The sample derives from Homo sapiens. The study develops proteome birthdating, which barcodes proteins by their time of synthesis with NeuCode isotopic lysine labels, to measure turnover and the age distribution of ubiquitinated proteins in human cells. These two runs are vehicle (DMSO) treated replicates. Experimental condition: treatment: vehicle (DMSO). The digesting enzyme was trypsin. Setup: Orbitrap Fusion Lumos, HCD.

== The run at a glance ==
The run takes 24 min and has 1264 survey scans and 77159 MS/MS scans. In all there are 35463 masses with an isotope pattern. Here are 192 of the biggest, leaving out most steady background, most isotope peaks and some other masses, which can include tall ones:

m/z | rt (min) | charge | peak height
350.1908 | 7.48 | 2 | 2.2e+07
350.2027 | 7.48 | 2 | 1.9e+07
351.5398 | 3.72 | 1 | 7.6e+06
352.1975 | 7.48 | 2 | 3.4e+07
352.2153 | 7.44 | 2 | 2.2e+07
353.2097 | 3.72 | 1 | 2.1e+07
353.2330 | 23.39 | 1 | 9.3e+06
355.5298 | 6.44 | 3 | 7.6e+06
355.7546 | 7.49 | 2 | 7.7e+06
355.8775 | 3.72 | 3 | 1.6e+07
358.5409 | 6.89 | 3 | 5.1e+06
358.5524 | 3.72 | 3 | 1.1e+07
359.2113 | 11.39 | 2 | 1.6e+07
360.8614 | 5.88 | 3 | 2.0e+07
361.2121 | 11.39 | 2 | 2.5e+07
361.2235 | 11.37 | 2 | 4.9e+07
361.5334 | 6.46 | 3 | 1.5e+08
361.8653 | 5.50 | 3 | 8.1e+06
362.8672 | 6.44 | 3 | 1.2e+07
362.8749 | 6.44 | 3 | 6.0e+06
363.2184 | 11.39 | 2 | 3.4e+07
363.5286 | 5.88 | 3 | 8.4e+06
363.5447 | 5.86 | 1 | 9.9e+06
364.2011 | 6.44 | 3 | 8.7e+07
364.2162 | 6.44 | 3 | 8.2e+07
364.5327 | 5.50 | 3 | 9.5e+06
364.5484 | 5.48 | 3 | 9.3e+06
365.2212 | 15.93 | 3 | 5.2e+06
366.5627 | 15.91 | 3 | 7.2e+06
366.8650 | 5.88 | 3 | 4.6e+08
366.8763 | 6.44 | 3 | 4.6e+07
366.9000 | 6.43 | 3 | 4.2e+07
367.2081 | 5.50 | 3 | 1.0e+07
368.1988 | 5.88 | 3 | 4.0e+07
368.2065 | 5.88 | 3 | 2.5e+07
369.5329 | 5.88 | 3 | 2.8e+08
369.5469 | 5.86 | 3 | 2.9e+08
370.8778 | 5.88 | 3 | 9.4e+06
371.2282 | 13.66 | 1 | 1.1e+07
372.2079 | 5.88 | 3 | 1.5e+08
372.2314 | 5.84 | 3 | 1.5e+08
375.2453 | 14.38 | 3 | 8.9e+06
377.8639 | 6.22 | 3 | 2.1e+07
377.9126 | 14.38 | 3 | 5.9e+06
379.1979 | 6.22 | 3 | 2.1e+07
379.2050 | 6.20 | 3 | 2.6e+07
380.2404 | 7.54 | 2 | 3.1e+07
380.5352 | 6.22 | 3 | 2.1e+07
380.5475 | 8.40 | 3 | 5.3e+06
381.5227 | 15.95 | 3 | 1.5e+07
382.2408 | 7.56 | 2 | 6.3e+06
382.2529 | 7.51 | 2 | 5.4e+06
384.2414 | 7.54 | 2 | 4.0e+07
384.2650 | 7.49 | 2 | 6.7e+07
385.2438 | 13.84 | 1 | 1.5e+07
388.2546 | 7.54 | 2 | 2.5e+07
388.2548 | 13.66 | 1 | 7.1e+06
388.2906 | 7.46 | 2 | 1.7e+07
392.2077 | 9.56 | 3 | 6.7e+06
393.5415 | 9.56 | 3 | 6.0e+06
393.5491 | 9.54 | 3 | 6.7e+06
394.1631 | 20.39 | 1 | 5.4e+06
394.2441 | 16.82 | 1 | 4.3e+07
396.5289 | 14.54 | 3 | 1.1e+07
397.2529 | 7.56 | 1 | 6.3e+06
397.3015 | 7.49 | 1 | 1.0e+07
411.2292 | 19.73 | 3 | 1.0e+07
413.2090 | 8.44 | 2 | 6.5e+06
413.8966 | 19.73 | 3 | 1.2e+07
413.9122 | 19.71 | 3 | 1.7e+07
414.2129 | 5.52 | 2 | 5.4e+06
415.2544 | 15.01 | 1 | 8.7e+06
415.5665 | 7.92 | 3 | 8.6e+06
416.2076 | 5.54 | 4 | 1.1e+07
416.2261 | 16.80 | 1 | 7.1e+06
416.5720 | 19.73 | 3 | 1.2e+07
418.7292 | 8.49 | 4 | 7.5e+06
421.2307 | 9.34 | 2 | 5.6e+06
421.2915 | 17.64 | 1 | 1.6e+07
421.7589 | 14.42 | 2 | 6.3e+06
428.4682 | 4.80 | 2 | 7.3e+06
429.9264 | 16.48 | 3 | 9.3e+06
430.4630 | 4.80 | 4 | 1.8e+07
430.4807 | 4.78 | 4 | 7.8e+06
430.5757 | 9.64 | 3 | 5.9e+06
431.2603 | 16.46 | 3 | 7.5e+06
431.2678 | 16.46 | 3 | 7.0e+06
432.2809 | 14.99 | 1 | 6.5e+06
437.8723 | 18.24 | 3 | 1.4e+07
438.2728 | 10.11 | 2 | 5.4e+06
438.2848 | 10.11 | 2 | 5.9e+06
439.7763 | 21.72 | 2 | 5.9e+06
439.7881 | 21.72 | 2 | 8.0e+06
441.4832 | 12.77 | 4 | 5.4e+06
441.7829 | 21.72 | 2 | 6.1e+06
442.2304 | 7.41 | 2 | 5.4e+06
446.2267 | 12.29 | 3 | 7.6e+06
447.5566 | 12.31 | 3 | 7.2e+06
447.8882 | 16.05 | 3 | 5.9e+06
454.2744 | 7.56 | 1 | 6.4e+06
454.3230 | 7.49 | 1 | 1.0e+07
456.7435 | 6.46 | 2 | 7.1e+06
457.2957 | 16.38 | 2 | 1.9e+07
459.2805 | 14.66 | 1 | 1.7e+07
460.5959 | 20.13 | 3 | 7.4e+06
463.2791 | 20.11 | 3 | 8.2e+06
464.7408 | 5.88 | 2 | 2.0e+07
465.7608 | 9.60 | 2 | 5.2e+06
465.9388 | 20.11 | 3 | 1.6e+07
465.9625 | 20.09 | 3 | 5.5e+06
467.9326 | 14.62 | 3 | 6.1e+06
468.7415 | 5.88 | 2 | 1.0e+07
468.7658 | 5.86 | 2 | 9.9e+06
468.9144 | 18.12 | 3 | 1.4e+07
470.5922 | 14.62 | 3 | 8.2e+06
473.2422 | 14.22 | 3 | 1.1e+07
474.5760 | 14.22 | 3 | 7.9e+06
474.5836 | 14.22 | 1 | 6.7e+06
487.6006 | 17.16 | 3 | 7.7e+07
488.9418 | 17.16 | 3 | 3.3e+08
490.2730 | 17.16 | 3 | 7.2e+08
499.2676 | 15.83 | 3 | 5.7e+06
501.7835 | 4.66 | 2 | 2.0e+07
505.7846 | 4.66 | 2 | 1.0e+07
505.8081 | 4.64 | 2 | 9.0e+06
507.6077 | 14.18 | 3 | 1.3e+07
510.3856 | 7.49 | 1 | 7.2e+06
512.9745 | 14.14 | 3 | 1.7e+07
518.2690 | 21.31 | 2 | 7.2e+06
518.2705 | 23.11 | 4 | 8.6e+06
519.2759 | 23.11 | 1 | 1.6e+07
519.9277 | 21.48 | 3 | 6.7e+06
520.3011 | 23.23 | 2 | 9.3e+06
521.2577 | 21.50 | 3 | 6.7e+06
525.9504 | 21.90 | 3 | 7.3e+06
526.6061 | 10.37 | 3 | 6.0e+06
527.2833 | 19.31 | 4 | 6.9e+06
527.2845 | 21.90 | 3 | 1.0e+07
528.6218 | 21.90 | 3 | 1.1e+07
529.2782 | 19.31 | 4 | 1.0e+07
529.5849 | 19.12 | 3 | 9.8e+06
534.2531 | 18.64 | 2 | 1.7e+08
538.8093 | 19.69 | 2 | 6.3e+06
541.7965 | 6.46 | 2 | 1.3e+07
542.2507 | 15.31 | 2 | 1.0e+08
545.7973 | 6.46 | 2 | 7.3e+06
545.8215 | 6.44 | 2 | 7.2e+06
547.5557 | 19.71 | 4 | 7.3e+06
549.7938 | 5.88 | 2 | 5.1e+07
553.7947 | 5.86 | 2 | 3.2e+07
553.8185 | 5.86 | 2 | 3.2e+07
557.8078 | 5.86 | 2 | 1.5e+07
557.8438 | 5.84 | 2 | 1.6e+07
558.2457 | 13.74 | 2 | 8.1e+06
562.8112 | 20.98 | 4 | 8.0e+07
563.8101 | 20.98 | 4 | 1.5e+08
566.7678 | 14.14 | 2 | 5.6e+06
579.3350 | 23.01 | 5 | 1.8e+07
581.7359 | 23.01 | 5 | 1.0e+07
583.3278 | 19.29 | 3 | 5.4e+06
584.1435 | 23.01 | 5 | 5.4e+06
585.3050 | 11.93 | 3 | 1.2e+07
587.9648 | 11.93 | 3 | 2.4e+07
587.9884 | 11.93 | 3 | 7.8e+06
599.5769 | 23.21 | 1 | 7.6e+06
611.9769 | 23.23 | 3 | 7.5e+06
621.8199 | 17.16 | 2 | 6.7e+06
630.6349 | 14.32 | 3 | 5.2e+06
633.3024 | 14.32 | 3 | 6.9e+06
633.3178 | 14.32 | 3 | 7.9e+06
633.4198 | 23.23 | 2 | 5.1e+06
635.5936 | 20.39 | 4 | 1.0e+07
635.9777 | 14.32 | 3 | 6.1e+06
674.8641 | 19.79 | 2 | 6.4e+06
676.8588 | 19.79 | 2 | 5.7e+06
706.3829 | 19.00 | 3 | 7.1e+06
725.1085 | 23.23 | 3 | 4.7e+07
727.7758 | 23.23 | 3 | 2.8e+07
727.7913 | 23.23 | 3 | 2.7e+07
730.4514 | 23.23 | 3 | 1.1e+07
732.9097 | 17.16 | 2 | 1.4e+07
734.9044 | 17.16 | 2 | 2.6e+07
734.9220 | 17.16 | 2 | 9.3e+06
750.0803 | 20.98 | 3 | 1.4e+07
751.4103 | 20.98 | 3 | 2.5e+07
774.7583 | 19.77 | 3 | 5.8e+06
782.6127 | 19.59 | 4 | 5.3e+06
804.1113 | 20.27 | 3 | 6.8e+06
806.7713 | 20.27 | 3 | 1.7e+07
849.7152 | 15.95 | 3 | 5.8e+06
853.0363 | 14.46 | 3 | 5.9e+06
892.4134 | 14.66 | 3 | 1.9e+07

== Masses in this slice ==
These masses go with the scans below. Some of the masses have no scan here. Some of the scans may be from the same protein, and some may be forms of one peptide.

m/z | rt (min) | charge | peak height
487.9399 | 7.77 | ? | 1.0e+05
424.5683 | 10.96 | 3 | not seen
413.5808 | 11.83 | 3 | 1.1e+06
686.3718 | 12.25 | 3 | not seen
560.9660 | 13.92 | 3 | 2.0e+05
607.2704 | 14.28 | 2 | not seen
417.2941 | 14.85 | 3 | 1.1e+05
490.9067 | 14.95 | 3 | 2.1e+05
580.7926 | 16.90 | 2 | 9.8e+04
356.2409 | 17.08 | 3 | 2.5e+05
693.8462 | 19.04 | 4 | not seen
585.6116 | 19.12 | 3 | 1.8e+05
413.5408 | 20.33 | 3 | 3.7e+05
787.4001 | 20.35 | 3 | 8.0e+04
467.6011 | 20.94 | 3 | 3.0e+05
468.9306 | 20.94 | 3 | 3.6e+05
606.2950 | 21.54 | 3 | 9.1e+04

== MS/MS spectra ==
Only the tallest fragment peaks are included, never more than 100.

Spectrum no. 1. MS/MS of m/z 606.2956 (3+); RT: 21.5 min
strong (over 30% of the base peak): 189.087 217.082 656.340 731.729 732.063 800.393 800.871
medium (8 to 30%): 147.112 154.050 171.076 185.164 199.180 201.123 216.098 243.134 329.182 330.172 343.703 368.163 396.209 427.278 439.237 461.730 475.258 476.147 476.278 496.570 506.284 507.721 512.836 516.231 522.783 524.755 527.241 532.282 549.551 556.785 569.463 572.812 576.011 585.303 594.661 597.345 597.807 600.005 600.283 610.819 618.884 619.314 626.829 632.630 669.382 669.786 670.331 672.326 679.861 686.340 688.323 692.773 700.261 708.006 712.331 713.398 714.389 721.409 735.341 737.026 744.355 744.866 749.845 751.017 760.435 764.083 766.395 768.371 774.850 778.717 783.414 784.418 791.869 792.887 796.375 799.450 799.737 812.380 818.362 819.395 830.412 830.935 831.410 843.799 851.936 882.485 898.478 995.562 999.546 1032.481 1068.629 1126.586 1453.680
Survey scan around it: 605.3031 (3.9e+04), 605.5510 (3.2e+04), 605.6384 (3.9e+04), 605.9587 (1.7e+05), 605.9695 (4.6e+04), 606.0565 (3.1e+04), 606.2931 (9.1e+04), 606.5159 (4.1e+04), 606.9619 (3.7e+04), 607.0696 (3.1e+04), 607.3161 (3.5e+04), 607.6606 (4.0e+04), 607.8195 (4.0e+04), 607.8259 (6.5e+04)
Peptide: SEIDMNDIK[+114.0429]AFYQK at M+1
Chance of being right: 0.98
Fragment annotation: 147.112 -> y1 | 189.087 -> a2 | 217.082 -> b2 | 476.147 -> int DMND | 506.284 -> y7^2 | 585.303 -> y4 | 600.283 -> parent-NH3^3 | 656.340 -> y5 | 686.340 -> y10^2 | 735.341 -> y11-NH3^2 | 800.393 -> y12^2 | 898.478 -> y6 | 1126.586 -> y8

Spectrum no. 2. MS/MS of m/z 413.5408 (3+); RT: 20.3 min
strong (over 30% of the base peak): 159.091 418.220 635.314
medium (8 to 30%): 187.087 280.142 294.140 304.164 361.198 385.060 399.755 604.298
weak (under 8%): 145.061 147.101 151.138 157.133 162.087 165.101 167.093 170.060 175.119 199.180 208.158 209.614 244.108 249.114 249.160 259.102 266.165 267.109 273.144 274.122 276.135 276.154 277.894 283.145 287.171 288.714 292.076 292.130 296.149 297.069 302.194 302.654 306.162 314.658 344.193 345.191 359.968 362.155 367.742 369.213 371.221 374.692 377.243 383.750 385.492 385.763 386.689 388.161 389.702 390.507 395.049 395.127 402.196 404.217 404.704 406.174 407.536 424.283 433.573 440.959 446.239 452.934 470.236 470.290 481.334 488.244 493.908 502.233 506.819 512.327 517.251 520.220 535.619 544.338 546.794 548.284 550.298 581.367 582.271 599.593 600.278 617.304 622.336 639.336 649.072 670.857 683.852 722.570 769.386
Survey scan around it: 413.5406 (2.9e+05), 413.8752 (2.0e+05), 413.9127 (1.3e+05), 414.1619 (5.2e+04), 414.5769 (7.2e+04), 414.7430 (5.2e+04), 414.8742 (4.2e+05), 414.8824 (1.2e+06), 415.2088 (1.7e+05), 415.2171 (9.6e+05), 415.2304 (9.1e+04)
Peptide: TK[+114.0429]SGFWGWR
Chance of being right: 0.99
Fragment annotation: 145.061 -> int SG | 159.091 -> imm. W | 175.119 -> y1 | 209.614 -> y3^2 | 244.108 -> int WG | 292.130 -> int SGF | 294.140 -> y4-NH3^2 | 302.654 -> y4^2 | 344.193 -> b2 | 361.198 -> y2 | 402.196 -> b6-H2O^2 | 407.536 -> parent-H2O^3 | 418.220 -> y3 | 470.236 -> b4-H2O | 488.244 -> b4 | 604.298 -> y4 | 617.304 -> b5-H2O | 635.314 -> b5

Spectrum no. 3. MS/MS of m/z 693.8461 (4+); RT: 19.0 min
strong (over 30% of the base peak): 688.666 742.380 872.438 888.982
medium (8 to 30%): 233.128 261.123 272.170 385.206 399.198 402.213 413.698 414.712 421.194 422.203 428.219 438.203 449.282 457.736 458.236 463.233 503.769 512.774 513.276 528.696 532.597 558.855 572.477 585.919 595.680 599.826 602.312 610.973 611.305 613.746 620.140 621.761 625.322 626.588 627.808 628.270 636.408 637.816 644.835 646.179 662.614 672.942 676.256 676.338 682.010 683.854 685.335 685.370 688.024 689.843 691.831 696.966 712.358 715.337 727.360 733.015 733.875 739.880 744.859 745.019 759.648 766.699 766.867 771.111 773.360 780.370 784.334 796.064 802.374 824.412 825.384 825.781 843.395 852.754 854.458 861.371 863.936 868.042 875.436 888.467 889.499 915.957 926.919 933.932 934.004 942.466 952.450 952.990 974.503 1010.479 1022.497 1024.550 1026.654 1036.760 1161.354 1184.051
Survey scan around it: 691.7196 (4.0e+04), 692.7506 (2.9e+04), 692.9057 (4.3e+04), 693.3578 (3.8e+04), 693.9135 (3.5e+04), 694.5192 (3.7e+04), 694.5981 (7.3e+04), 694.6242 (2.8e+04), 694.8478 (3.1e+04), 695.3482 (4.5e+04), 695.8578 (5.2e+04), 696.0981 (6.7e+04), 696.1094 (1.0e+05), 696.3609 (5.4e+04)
Peptide: SSK[+114.0429]GGPGSAVSPYPTFNPSSDVAALHK
Chance of being right: 0.90
Fragment annotation: 399.198 -> b3-H2O | 422.203 -> b9^2 | 503.769 -> y10-H2O^2 | 512.774 -> y10^2 | 610.973 -> y17^3 | 611.305 -> y17^3 13C | 685.335 -> b7 | 733.875 -> y14-NH3^2 | 742.380 -> y14^2 | 825.384 -> b9-H2O | 843.395 -> b9 | 863.936 -> y16-NH3^2 | 872.438 -> y16^2 | 915.957 -> y17^2 | 942.466 -> b10 | 1010.479 -> b20^2 | 1024.550 -> y10

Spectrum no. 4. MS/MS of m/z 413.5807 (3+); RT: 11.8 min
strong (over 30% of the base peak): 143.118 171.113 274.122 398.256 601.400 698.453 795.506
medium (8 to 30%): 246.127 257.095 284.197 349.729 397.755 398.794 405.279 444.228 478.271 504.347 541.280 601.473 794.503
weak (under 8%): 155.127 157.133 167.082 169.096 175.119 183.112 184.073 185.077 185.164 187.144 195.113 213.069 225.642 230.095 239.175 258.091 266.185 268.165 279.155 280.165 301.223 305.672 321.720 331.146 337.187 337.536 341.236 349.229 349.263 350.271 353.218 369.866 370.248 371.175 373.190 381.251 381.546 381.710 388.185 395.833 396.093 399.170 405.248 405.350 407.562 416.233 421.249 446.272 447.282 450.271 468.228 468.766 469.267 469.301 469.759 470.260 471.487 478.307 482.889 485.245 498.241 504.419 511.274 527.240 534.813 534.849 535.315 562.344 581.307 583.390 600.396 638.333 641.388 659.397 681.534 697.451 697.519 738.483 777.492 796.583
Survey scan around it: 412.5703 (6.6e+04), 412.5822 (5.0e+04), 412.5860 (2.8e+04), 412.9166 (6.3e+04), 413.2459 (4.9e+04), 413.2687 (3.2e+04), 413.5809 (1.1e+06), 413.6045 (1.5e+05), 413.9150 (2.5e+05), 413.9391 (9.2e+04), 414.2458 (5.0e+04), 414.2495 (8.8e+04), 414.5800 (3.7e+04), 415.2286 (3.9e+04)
Peptide: unassigned

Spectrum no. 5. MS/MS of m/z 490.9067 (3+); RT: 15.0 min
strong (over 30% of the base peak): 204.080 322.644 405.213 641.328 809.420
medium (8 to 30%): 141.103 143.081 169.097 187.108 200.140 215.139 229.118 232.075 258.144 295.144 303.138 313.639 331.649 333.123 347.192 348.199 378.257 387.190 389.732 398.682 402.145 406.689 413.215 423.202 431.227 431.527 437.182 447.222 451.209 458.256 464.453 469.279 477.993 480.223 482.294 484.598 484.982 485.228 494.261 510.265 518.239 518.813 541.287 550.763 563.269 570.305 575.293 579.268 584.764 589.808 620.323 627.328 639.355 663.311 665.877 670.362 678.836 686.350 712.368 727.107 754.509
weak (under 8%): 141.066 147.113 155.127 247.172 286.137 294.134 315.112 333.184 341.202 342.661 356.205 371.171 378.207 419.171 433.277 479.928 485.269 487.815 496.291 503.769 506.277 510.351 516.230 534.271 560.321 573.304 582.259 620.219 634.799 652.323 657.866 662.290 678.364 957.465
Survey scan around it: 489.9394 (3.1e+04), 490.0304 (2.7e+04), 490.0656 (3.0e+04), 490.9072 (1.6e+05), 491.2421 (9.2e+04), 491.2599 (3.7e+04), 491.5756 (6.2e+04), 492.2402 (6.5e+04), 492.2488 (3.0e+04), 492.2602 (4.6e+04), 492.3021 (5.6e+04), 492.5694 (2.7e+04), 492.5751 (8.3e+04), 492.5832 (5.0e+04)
Peptide: C[+57.0215]ATSK[+114.0429]PAFFAEK
Chance of being right: 0.99
Fragment annotation: 147.113 -> y1 | 204.080 -> a2 | 232.075 -> b2 | 258.144 -> y2-H2O | 315.112 -> b3-H2O | 322.644 -> b5-H2O^2 | 331.649 -> b5^2 | 333.123 -> b3 | 347.192 -> y3 | 371.171 -> b6-H2O^2 | 402.145 -> b4-H2O | 405.213 -> y7^2 | 406.689 -> b7-H2O^2 | 413.215 -> int TSK[+114.0429]-H2O | 431.227 -> int TSK[+114.0429] | 480.223 -> b8-H2O^2 | 485.228 -> parent-NH3^3 | 494.261 -> y4 | 534.271 -> int PAFFA | 620.323 -> y10^2 | 641.328 -> y5 | 662.290 -> b5 | 663.311 -> int PAFFAE | 712.368 -> y6 | 809.420 -> y7

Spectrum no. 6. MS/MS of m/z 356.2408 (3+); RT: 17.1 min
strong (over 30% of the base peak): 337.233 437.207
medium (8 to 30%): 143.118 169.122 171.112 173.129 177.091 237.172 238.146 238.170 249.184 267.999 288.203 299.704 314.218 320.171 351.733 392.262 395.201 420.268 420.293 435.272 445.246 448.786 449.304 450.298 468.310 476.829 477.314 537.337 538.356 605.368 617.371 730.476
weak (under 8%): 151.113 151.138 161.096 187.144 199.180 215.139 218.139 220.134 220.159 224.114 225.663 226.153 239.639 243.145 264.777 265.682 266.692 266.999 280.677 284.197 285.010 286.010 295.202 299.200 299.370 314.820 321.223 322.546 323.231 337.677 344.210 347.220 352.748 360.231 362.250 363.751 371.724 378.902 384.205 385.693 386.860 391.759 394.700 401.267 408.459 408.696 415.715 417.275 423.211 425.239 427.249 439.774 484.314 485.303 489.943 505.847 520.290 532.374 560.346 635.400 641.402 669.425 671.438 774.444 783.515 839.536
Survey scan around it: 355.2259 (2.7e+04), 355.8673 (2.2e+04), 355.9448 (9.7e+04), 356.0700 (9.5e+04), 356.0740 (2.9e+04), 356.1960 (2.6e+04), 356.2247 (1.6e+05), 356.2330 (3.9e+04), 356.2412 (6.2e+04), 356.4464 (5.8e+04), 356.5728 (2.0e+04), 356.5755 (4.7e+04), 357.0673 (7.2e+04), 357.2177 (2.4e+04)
Peptide: no reliable match

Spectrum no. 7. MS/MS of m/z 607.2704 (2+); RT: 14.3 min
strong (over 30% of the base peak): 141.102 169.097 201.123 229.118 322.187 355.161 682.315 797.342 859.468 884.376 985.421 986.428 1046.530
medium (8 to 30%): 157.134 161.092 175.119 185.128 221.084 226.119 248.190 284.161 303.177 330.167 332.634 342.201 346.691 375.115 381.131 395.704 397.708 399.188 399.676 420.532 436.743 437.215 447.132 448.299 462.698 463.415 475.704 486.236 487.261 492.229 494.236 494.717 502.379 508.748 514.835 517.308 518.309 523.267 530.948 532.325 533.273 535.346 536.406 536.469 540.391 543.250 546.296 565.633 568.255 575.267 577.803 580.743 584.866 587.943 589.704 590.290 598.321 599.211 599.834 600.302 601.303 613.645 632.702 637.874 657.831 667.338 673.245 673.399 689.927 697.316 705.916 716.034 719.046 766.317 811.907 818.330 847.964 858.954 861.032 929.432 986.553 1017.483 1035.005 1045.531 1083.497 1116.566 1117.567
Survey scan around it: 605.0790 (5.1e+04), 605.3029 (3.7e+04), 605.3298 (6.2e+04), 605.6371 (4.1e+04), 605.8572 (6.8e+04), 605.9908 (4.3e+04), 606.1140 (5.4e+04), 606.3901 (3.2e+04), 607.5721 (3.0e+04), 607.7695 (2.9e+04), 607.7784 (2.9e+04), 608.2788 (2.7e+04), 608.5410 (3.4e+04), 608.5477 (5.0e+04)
Peptide: DITSDTSGDFR
Chance of being right: 0.99
Fragment annotation: 175.119 -> y1 | 201.123 -> a2 | 229.118 -> b2 | 322.187 -> y2 | 330.167 -> b3 | 399.188 -> b4-H2O | 437.215 -> y3 | 494.236 -> y4 | 682.315 -> y6 | 797.342 -> y7 | 884.376 -> y8 | 985.421 -> y9

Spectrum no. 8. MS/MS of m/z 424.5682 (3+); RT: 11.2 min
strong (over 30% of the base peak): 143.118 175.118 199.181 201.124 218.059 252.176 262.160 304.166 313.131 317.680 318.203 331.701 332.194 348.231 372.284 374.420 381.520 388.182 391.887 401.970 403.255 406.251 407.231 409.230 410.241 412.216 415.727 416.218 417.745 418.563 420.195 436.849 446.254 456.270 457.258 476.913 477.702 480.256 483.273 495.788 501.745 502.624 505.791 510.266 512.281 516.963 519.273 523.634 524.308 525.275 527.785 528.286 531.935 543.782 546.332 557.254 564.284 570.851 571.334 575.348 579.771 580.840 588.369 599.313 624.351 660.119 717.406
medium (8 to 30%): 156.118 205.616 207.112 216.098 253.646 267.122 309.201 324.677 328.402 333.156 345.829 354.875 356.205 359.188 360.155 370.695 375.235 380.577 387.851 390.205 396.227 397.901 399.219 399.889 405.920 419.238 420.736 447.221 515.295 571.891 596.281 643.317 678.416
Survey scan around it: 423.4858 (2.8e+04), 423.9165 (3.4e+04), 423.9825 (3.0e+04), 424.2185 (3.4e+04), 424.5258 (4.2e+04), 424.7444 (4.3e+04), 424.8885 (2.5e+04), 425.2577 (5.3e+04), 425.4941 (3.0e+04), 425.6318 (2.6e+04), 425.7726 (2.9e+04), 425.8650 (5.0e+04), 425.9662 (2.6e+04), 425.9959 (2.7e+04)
Peptide: unknown

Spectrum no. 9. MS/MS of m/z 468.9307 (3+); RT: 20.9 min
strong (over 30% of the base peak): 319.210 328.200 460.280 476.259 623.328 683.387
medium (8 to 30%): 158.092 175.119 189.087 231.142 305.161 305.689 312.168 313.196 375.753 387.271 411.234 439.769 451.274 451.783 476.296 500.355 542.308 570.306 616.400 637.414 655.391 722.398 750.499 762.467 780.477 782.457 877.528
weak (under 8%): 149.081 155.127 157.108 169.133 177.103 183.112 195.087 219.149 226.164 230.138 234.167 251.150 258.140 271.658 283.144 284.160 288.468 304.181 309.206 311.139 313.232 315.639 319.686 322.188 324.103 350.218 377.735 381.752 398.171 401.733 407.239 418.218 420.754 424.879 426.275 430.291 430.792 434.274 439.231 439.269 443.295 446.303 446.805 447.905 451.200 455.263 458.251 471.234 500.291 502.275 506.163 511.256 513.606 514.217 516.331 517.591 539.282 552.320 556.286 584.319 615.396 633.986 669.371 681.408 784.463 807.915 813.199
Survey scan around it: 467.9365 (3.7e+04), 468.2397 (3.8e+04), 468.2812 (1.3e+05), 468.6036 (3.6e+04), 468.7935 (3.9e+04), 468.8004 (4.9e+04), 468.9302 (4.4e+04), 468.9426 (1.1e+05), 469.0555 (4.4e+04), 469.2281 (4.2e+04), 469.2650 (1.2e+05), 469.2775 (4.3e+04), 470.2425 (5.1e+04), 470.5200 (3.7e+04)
Peptide: LVHGYIVFYSAK[+8.0142]
Chance of being right: 0.99
Fragment annotation: 155.127 -> y1 | 226.164 -> y2 | 312.168 -> y5^2 | 313.196 -> y3 | 350.218 -> b3 | 398.171 -> int FYS | 407.239 -> b4 | 458.251 -> y4-H2O | 471.234 -> int HGYI | 476.259 -> y4 | 542.308 -> a5 | 570.306 -> b5 | 623.328 -> y5 | 655.391 -> a6 | 683.387 -> b6 | 722.398 -> y6 | 782.457 -> b7

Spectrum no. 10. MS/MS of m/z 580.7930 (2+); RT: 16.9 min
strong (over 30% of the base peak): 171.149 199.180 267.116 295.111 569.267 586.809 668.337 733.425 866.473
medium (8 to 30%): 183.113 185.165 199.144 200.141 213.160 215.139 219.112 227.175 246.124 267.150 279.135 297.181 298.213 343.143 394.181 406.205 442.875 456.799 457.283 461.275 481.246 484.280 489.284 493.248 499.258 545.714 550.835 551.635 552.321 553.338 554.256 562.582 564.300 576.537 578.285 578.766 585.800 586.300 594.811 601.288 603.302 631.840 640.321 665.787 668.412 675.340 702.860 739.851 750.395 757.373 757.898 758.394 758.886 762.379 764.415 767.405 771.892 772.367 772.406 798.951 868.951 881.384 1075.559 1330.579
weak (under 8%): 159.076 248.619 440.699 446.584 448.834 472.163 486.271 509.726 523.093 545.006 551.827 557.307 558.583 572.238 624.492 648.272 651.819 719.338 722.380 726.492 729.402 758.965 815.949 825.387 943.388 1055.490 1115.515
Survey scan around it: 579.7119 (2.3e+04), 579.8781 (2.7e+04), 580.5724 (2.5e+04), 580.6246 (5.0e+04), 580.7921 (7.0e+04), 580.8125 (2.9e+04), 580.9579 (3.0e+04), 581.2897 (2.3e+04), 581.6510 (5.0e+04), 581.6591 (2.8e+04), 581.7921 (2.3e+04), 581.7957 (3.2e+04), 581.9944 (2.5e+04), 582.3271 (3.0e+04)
Peptide: YMVVVYSSGR
Chance of being right: 0.99
Fragment annotation: 267.116 -> a2 | 295.111 -> b2 | 298.213 -> int VVV | 394.181 -> b3 | 406.205 -> y4 | 461.275 -> int VVVY | 493.248 -> b4 | 499.258 -> y9^2 | 569.267 -> y5 | 668.337 -> y6 | 767.405 -> y7 | 866.473 -> y8

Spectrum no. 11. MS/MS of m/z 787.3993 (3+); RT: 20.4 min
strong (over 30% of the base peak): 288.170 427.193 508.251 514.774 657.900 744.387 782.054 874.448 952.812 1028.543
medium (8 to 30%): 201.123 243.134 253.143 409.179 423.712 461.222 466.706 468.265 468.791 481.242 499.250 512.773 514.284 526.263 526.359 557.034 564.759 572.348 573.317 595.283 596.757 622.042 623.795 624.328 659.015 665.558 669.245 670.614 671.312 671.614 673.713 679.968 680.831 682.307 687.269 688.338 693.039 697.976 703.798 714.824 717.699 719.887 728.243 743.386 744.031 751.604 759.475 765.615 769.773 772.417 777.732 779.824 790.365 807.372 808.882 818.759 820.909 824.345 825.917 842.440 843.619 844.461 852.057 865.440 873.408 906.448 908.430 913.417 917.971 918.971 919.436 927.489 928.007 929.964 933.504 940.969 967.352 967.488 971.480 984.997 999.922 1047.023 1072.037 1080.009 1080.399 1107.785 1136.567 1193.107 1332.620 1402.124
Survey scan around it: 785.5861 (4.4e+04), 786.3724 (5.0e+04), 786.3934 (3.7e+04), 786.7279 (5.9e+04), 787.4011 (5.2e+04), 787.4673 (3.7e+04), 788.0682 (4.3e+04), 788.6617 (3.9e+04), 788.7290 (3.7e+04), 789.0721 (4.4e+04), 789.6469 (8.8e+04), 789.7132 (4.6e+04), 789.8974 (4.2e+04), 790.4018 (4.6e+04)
Peptide: GGPGSAVSPYPTFNPSSDVAALHK[+4.0251]
Chance of being right: 0.60
Could also be: another sequence or form (prob. 0.40)
Fragment annotation: 409.179 -> b6-H2O | 427.193 -> b6 | 508.251 -> b7-H2O | 526.263 -> b7 | 595.283 -> b8-H2O | 744.387 -> y14^2 | 825.917 -> y15^2 | 865.440 -> y16-H2O^2 | 873.408 -> b10 | 874.448 -> y16^2 | 917.971 -> y17^2 | 967.488 -> y18^2 | 1332.620 -> b14

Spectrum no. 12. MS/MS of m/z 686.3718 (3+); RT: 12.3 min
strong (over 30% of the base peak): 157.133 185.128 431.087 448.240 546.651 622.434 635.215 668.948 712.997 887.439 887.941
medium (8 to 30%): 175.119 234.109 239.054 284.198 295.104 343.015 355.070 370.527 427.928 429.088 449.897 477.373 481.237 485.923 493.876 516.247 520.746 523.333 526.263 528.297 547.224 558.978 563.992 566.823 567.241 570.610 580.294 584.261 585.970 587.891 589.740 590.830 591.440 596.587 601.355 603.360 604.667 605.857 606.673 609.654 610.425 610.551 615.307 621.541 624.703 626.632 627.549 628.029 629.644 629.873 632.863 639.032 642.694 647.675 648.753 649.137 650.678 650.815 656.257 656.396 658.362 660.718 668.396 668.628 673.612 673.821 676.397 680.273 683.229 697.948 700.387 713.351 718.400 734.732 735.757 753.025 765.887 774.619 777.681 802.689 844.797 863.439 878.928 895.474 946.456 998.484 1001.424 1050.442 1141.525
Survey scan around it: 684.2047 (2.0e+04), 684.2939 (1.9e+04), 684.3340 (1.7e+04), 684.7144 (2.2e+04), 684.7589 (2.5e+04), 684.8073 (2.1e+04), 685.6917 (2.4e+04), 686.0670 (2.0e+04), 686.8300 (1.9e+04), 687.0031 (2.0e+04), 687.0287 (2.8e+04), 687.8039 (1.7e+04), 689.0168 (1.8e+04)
Peptide: none found

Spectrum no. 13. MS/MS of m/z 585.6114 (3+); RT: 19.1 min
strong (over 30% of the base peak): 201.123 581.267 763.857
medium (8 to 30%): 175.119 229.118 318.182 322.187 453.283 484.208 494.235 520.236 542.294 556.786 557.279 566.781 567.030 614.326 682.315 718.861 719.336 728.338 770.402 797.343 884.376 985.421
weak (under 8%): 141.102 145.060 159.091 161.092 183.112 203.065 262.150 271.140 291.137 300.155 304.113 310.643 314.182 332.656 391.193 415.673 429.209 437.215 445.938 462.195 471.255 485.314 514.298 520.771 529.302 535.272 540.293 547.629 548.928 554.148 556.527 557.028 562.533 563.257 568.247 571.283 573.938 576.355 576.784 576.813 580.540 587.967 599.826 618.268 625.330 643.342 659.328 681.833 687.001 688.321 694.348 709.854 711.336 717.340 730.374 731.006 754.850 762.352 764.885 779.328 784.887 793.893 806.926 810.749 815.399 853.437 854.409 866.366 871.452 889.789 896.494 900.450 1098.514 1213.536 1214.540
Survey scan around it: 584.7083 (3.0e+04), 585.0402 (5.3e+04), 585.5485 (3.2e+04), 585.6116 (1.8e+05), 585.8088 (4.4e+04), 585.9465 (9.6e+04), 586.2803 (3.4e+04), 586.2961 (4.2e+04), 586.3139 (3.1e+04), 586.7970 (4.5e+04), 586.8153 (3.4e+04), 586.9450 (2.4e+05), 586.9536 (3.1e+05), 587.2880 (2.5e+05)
Relative to scan 7, the neutral mass is about 541.29 Da heavier. Recurring here: that scan's y1, y2, y3, y4, y6, y7, y8 and y9. Moved by the same mass: that scan's b3 to 871.452 (b7 here).
Peptide: DLAK[+114.0429]DITSDTSGDFR
Chance of being right: 0.99
Fragment annotation: 145.060 -> int SG | 175.119 -> y1 | 201.123 -> a2 | 203.065 -> int SD | 229.118 -> b2 | 291.137 -> y5^2 | 300.155 -> b3 | 304.113 -> int TSD | 314.182 -> int AK[+114.0429] | 322.187 -> y2 | 332.656 -> y6-H2O^2 | 429.209 -> int AK[+114.0429]D | 437.215 -> y3 | 471.255 -> int K[+114.0429]DI | 484.208 -> y9-H2O^2 | 494.235 -> y4 | 514.298 -> a4 | 542.294 -> b4 | 563.257 -> y5-H2O | 581.267 -> y5 | 682.315 -> y6 | 719.336 -> y12-H2O^2 | 728.338 -> y12^2 | 754.850 -> y13-H2O^2 | 763.857 -> y13^2 | 770.402 -> b6 | 779.328 -> y7-H2O | 797.343 -> y7 | 853.437 -> b7-H2O | 866.366 -> y8-H2O | 871.452 -> b7 | 884.376 -> y8 | 985.421 -> y9 | 1098.514 -> y10 | 1213.536 -> y11 | 1214.540 -> y11 13C

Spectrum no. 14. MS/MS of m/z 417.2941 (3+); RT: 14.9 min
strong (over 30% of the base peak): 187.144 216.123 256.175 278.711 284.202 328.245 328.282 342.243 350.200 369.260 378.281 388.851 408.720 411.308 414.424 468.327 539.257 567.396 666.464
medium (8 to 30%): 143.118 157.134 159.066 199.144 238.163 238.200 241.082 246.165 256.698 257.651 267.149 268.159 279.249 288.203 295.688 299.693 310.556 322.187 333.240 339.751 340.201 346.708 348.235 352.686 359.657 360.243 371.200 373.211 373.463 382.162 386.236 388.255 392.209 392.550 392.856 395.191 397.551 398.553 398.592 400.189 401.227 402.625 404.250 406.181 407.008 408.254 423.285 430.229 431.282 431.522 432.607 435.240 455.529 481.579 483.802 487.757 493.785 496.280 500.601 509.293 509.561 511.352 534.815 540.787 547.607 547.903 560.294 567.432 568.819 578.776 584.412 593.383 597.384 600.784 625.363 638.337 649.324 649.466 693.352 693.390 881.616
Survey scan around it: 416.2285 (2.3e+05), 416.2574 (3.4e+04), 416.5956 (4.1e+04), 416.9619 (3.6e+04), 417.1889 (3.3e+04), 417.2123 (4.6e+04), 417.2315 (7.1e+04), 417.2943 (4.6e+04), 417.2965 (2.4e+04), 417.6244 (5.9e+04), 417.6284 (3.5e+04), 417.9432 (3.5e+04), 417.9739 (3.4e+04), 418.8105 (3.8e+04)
Peptide: TK[+8.0142]K[+8.0142]PIVVVLTK[+8.0142]
Chance of being right: 0.99
Fragment annotation: 238.163 -> b2 | 256.175 -> y2 | 284.202 -> y5^2 | 333.240 -> b6-H2O^2 | 342.243 -> b6^2 | 369.260 -> y3 | 468.327 -> y4 | 567.396 -> y5 | 584.412 -> b5 | 666.464 -> y6 | 881.616 -> b8

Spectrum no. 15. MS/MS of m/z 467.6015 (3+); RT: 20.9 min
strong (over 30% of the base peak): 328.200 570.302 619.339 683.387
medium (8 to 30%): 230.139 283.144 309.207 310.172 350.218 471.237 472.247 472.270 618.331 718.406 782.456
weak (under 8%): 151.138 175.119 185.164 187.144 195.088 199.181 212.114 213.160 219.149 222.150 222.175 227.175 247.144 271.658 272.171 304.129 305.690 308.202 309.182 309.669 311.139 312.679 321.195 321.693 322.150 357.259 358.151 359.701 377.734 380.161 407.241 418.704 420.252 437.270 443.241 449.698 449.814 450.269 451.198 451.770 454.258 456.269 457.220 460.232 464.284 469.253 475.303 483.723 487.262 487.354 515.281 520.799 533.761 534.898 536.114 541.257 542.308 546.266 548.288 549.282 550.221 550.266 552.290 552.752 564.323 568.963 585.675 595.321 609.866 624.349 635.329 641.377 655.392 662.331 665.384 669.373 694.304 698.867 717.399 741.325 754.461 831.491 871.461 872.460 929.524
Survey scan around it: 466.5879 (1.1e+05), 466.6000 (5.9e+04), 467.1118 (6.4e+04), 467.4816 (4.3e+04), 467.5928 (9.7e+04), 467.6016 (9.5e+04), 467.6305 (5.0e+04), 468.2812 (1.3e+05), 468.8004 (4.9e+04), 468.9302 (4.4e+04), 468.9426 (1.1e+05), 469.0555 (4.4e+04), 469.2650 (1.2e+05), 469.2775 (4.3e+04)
Relative to scan 9, this peptide measures about 3.99 Da lighter. Recurring here: that scan's b3, b4, b5, b6 and b7. Moved by the same mass: that scan's y1 to 151.138, y2 to 222.175, y3 to 309.207, y4 to 472.270, y5 to 619.339.
Peptide: LVHGYIVFYSAK[+4.0251]
Chance of being right: 0.99
Fragment annotation: 151.138 -> y1 | 185.164 -> a2 | 195.088 -> int HG | 213.160 -> b2 | 219.149 -> int VF-CO | 222.175 -> y2 | 247.144 -> int VF | 283.144 -> int FY-CO | 309.207 -> y3 | 310.172 -> y5^2 | 311.139 -> int FY | 350.218 -> b3 | 358.151 -> int HGY | 407.241 -> b4 | 454.258 -> y4-H2O | 457.220 -> int VHGY | 471.237 -> int HGYI | 472.270 -> y4 | 542.308 -> a5 | 552.290 -> b5-H2O | 570.302 -> b5 | 619.339 -> y5 | 655.392 -> a6 | 683.387 -> b6 | 718.406 -> y6 | 754.461 -> a7 | 782.456 -> b7 | 831.491 -> y7 | 929.524 -> b8

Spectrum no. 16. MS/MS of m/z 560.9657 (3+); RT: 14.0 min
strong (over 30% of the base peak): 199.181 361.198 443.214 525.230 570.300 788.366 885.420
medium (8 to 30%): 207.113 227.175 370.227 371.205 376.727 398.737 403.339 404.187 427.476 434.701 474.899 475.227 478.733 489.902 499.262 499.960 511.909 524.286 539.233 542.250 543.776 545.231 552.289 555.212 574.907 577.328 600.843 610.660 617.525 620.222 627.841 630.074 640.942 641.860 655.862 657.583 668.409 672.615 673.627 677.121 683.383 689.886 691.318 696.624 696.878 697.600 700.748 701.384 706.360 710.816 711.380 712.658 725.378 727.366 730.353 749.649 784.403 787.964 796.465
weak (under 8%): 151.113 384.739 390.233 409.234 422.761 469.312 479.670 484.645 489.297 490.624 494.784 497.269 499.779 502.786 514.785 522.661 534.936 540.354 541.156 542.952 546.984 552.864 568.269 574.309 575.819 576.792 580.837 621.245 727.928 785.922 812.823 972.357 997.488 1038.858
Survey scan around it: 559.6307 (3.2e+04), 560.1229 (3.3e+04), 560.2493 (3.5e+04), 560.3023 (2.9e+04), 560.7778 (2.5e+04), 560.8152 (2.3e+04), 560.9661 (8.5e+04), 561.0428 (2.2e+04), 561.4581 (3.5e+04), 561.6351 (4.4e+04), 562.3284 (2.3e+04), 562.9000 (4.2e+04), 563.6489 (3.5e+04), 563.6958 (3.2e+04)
Peptide: ILK[+114.0429]QQAPPNTDWR
Chance of being right: 0.99
Fragment annotation: 199.181 -> a2 | 227.175 -> b2 | 361.198 -> y2 | 398.737 -> b6^2 | 434.701 -> y7-NH3^2 | 443.214 -> y7^2 | 469.312 -> b3 | 478.733 -> y8^2 | 499.262 -> int K[+114.0429]QQ | 525.230 -> int PPNTD | 570.300 -> int K[+114.0429]QQA | 691.318 -> y5 | 784.403 -> y12^2 | 788.366 -> y6 | 796.465 -> b6 | 885.420 -> y7

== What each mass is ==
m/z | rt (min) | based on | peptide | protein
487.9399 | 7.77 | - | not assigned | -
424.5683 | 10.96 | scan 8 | not assigned | -
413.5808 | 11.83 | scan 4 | not assigned | -
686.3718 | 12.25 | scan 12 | not assigned | -
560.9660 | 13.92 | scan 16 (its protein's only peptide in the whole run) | ILK[+114.0429]QQAPPNTDWR | PCDHGB7 (rests on one peptide)
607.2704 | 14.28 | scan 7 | DITSDTSGDFR | ANXA1
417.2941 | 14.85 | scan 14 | TK[+8.0142]K[+8.0142]PIVVVLTK[+8.0142] | ARHGAP35
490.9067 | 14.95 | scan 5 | C[+57.0215]ATSK[+114.0429]PAFFAEK | ANXA1
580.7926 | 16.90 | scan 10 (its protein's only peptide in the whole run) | YMVVVYSSGR | SSH1 (rests on one peptide)
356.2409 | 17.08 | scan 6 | not assigned | -
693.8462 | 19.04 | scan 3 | SSK[+114.0429]GGPGSAVSPYPTFNPSSDVAALHK | ANXA1
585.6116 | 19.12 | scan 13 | DLAK[+114.0429]DITSDTSGDFR | ANXA1
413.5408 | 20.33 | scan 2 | TK[+114.0429]SGFWGWR | ANKRD13A
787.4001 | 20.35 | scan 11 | GGPGSAVSPYPTFNPSSDVAALHK[+4.0251] (uncertain) | ANXA1, if the peptide is right
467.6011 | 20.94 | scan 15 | LVHGYIVFYSAK[+4.0251] | ARHGAP35
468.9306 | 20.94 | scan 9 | LVHGYIVFYSAK[+8.0142] | ARHGAP35
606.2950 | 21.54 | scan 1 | SEIDMNDIK[+114.0429]AFYQK at M+1 | ANXA1

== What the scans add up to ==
- Scans 1, 3, 5, 7 and 13: 5 peptides of Annexin A1 (ANXA1, P04083). These scans cover residues 27-53, 163-177, 270-281 and 304-317 of its 346 residues. Scan 11 may belong here too.
- Scans 9, 14 and 15: 2 peptides of Rho GTPase-activating protein 35 (ARHGAP35, Q9NRY4). These scans cover residues 191-201 and 851-862 of its 1499 residues.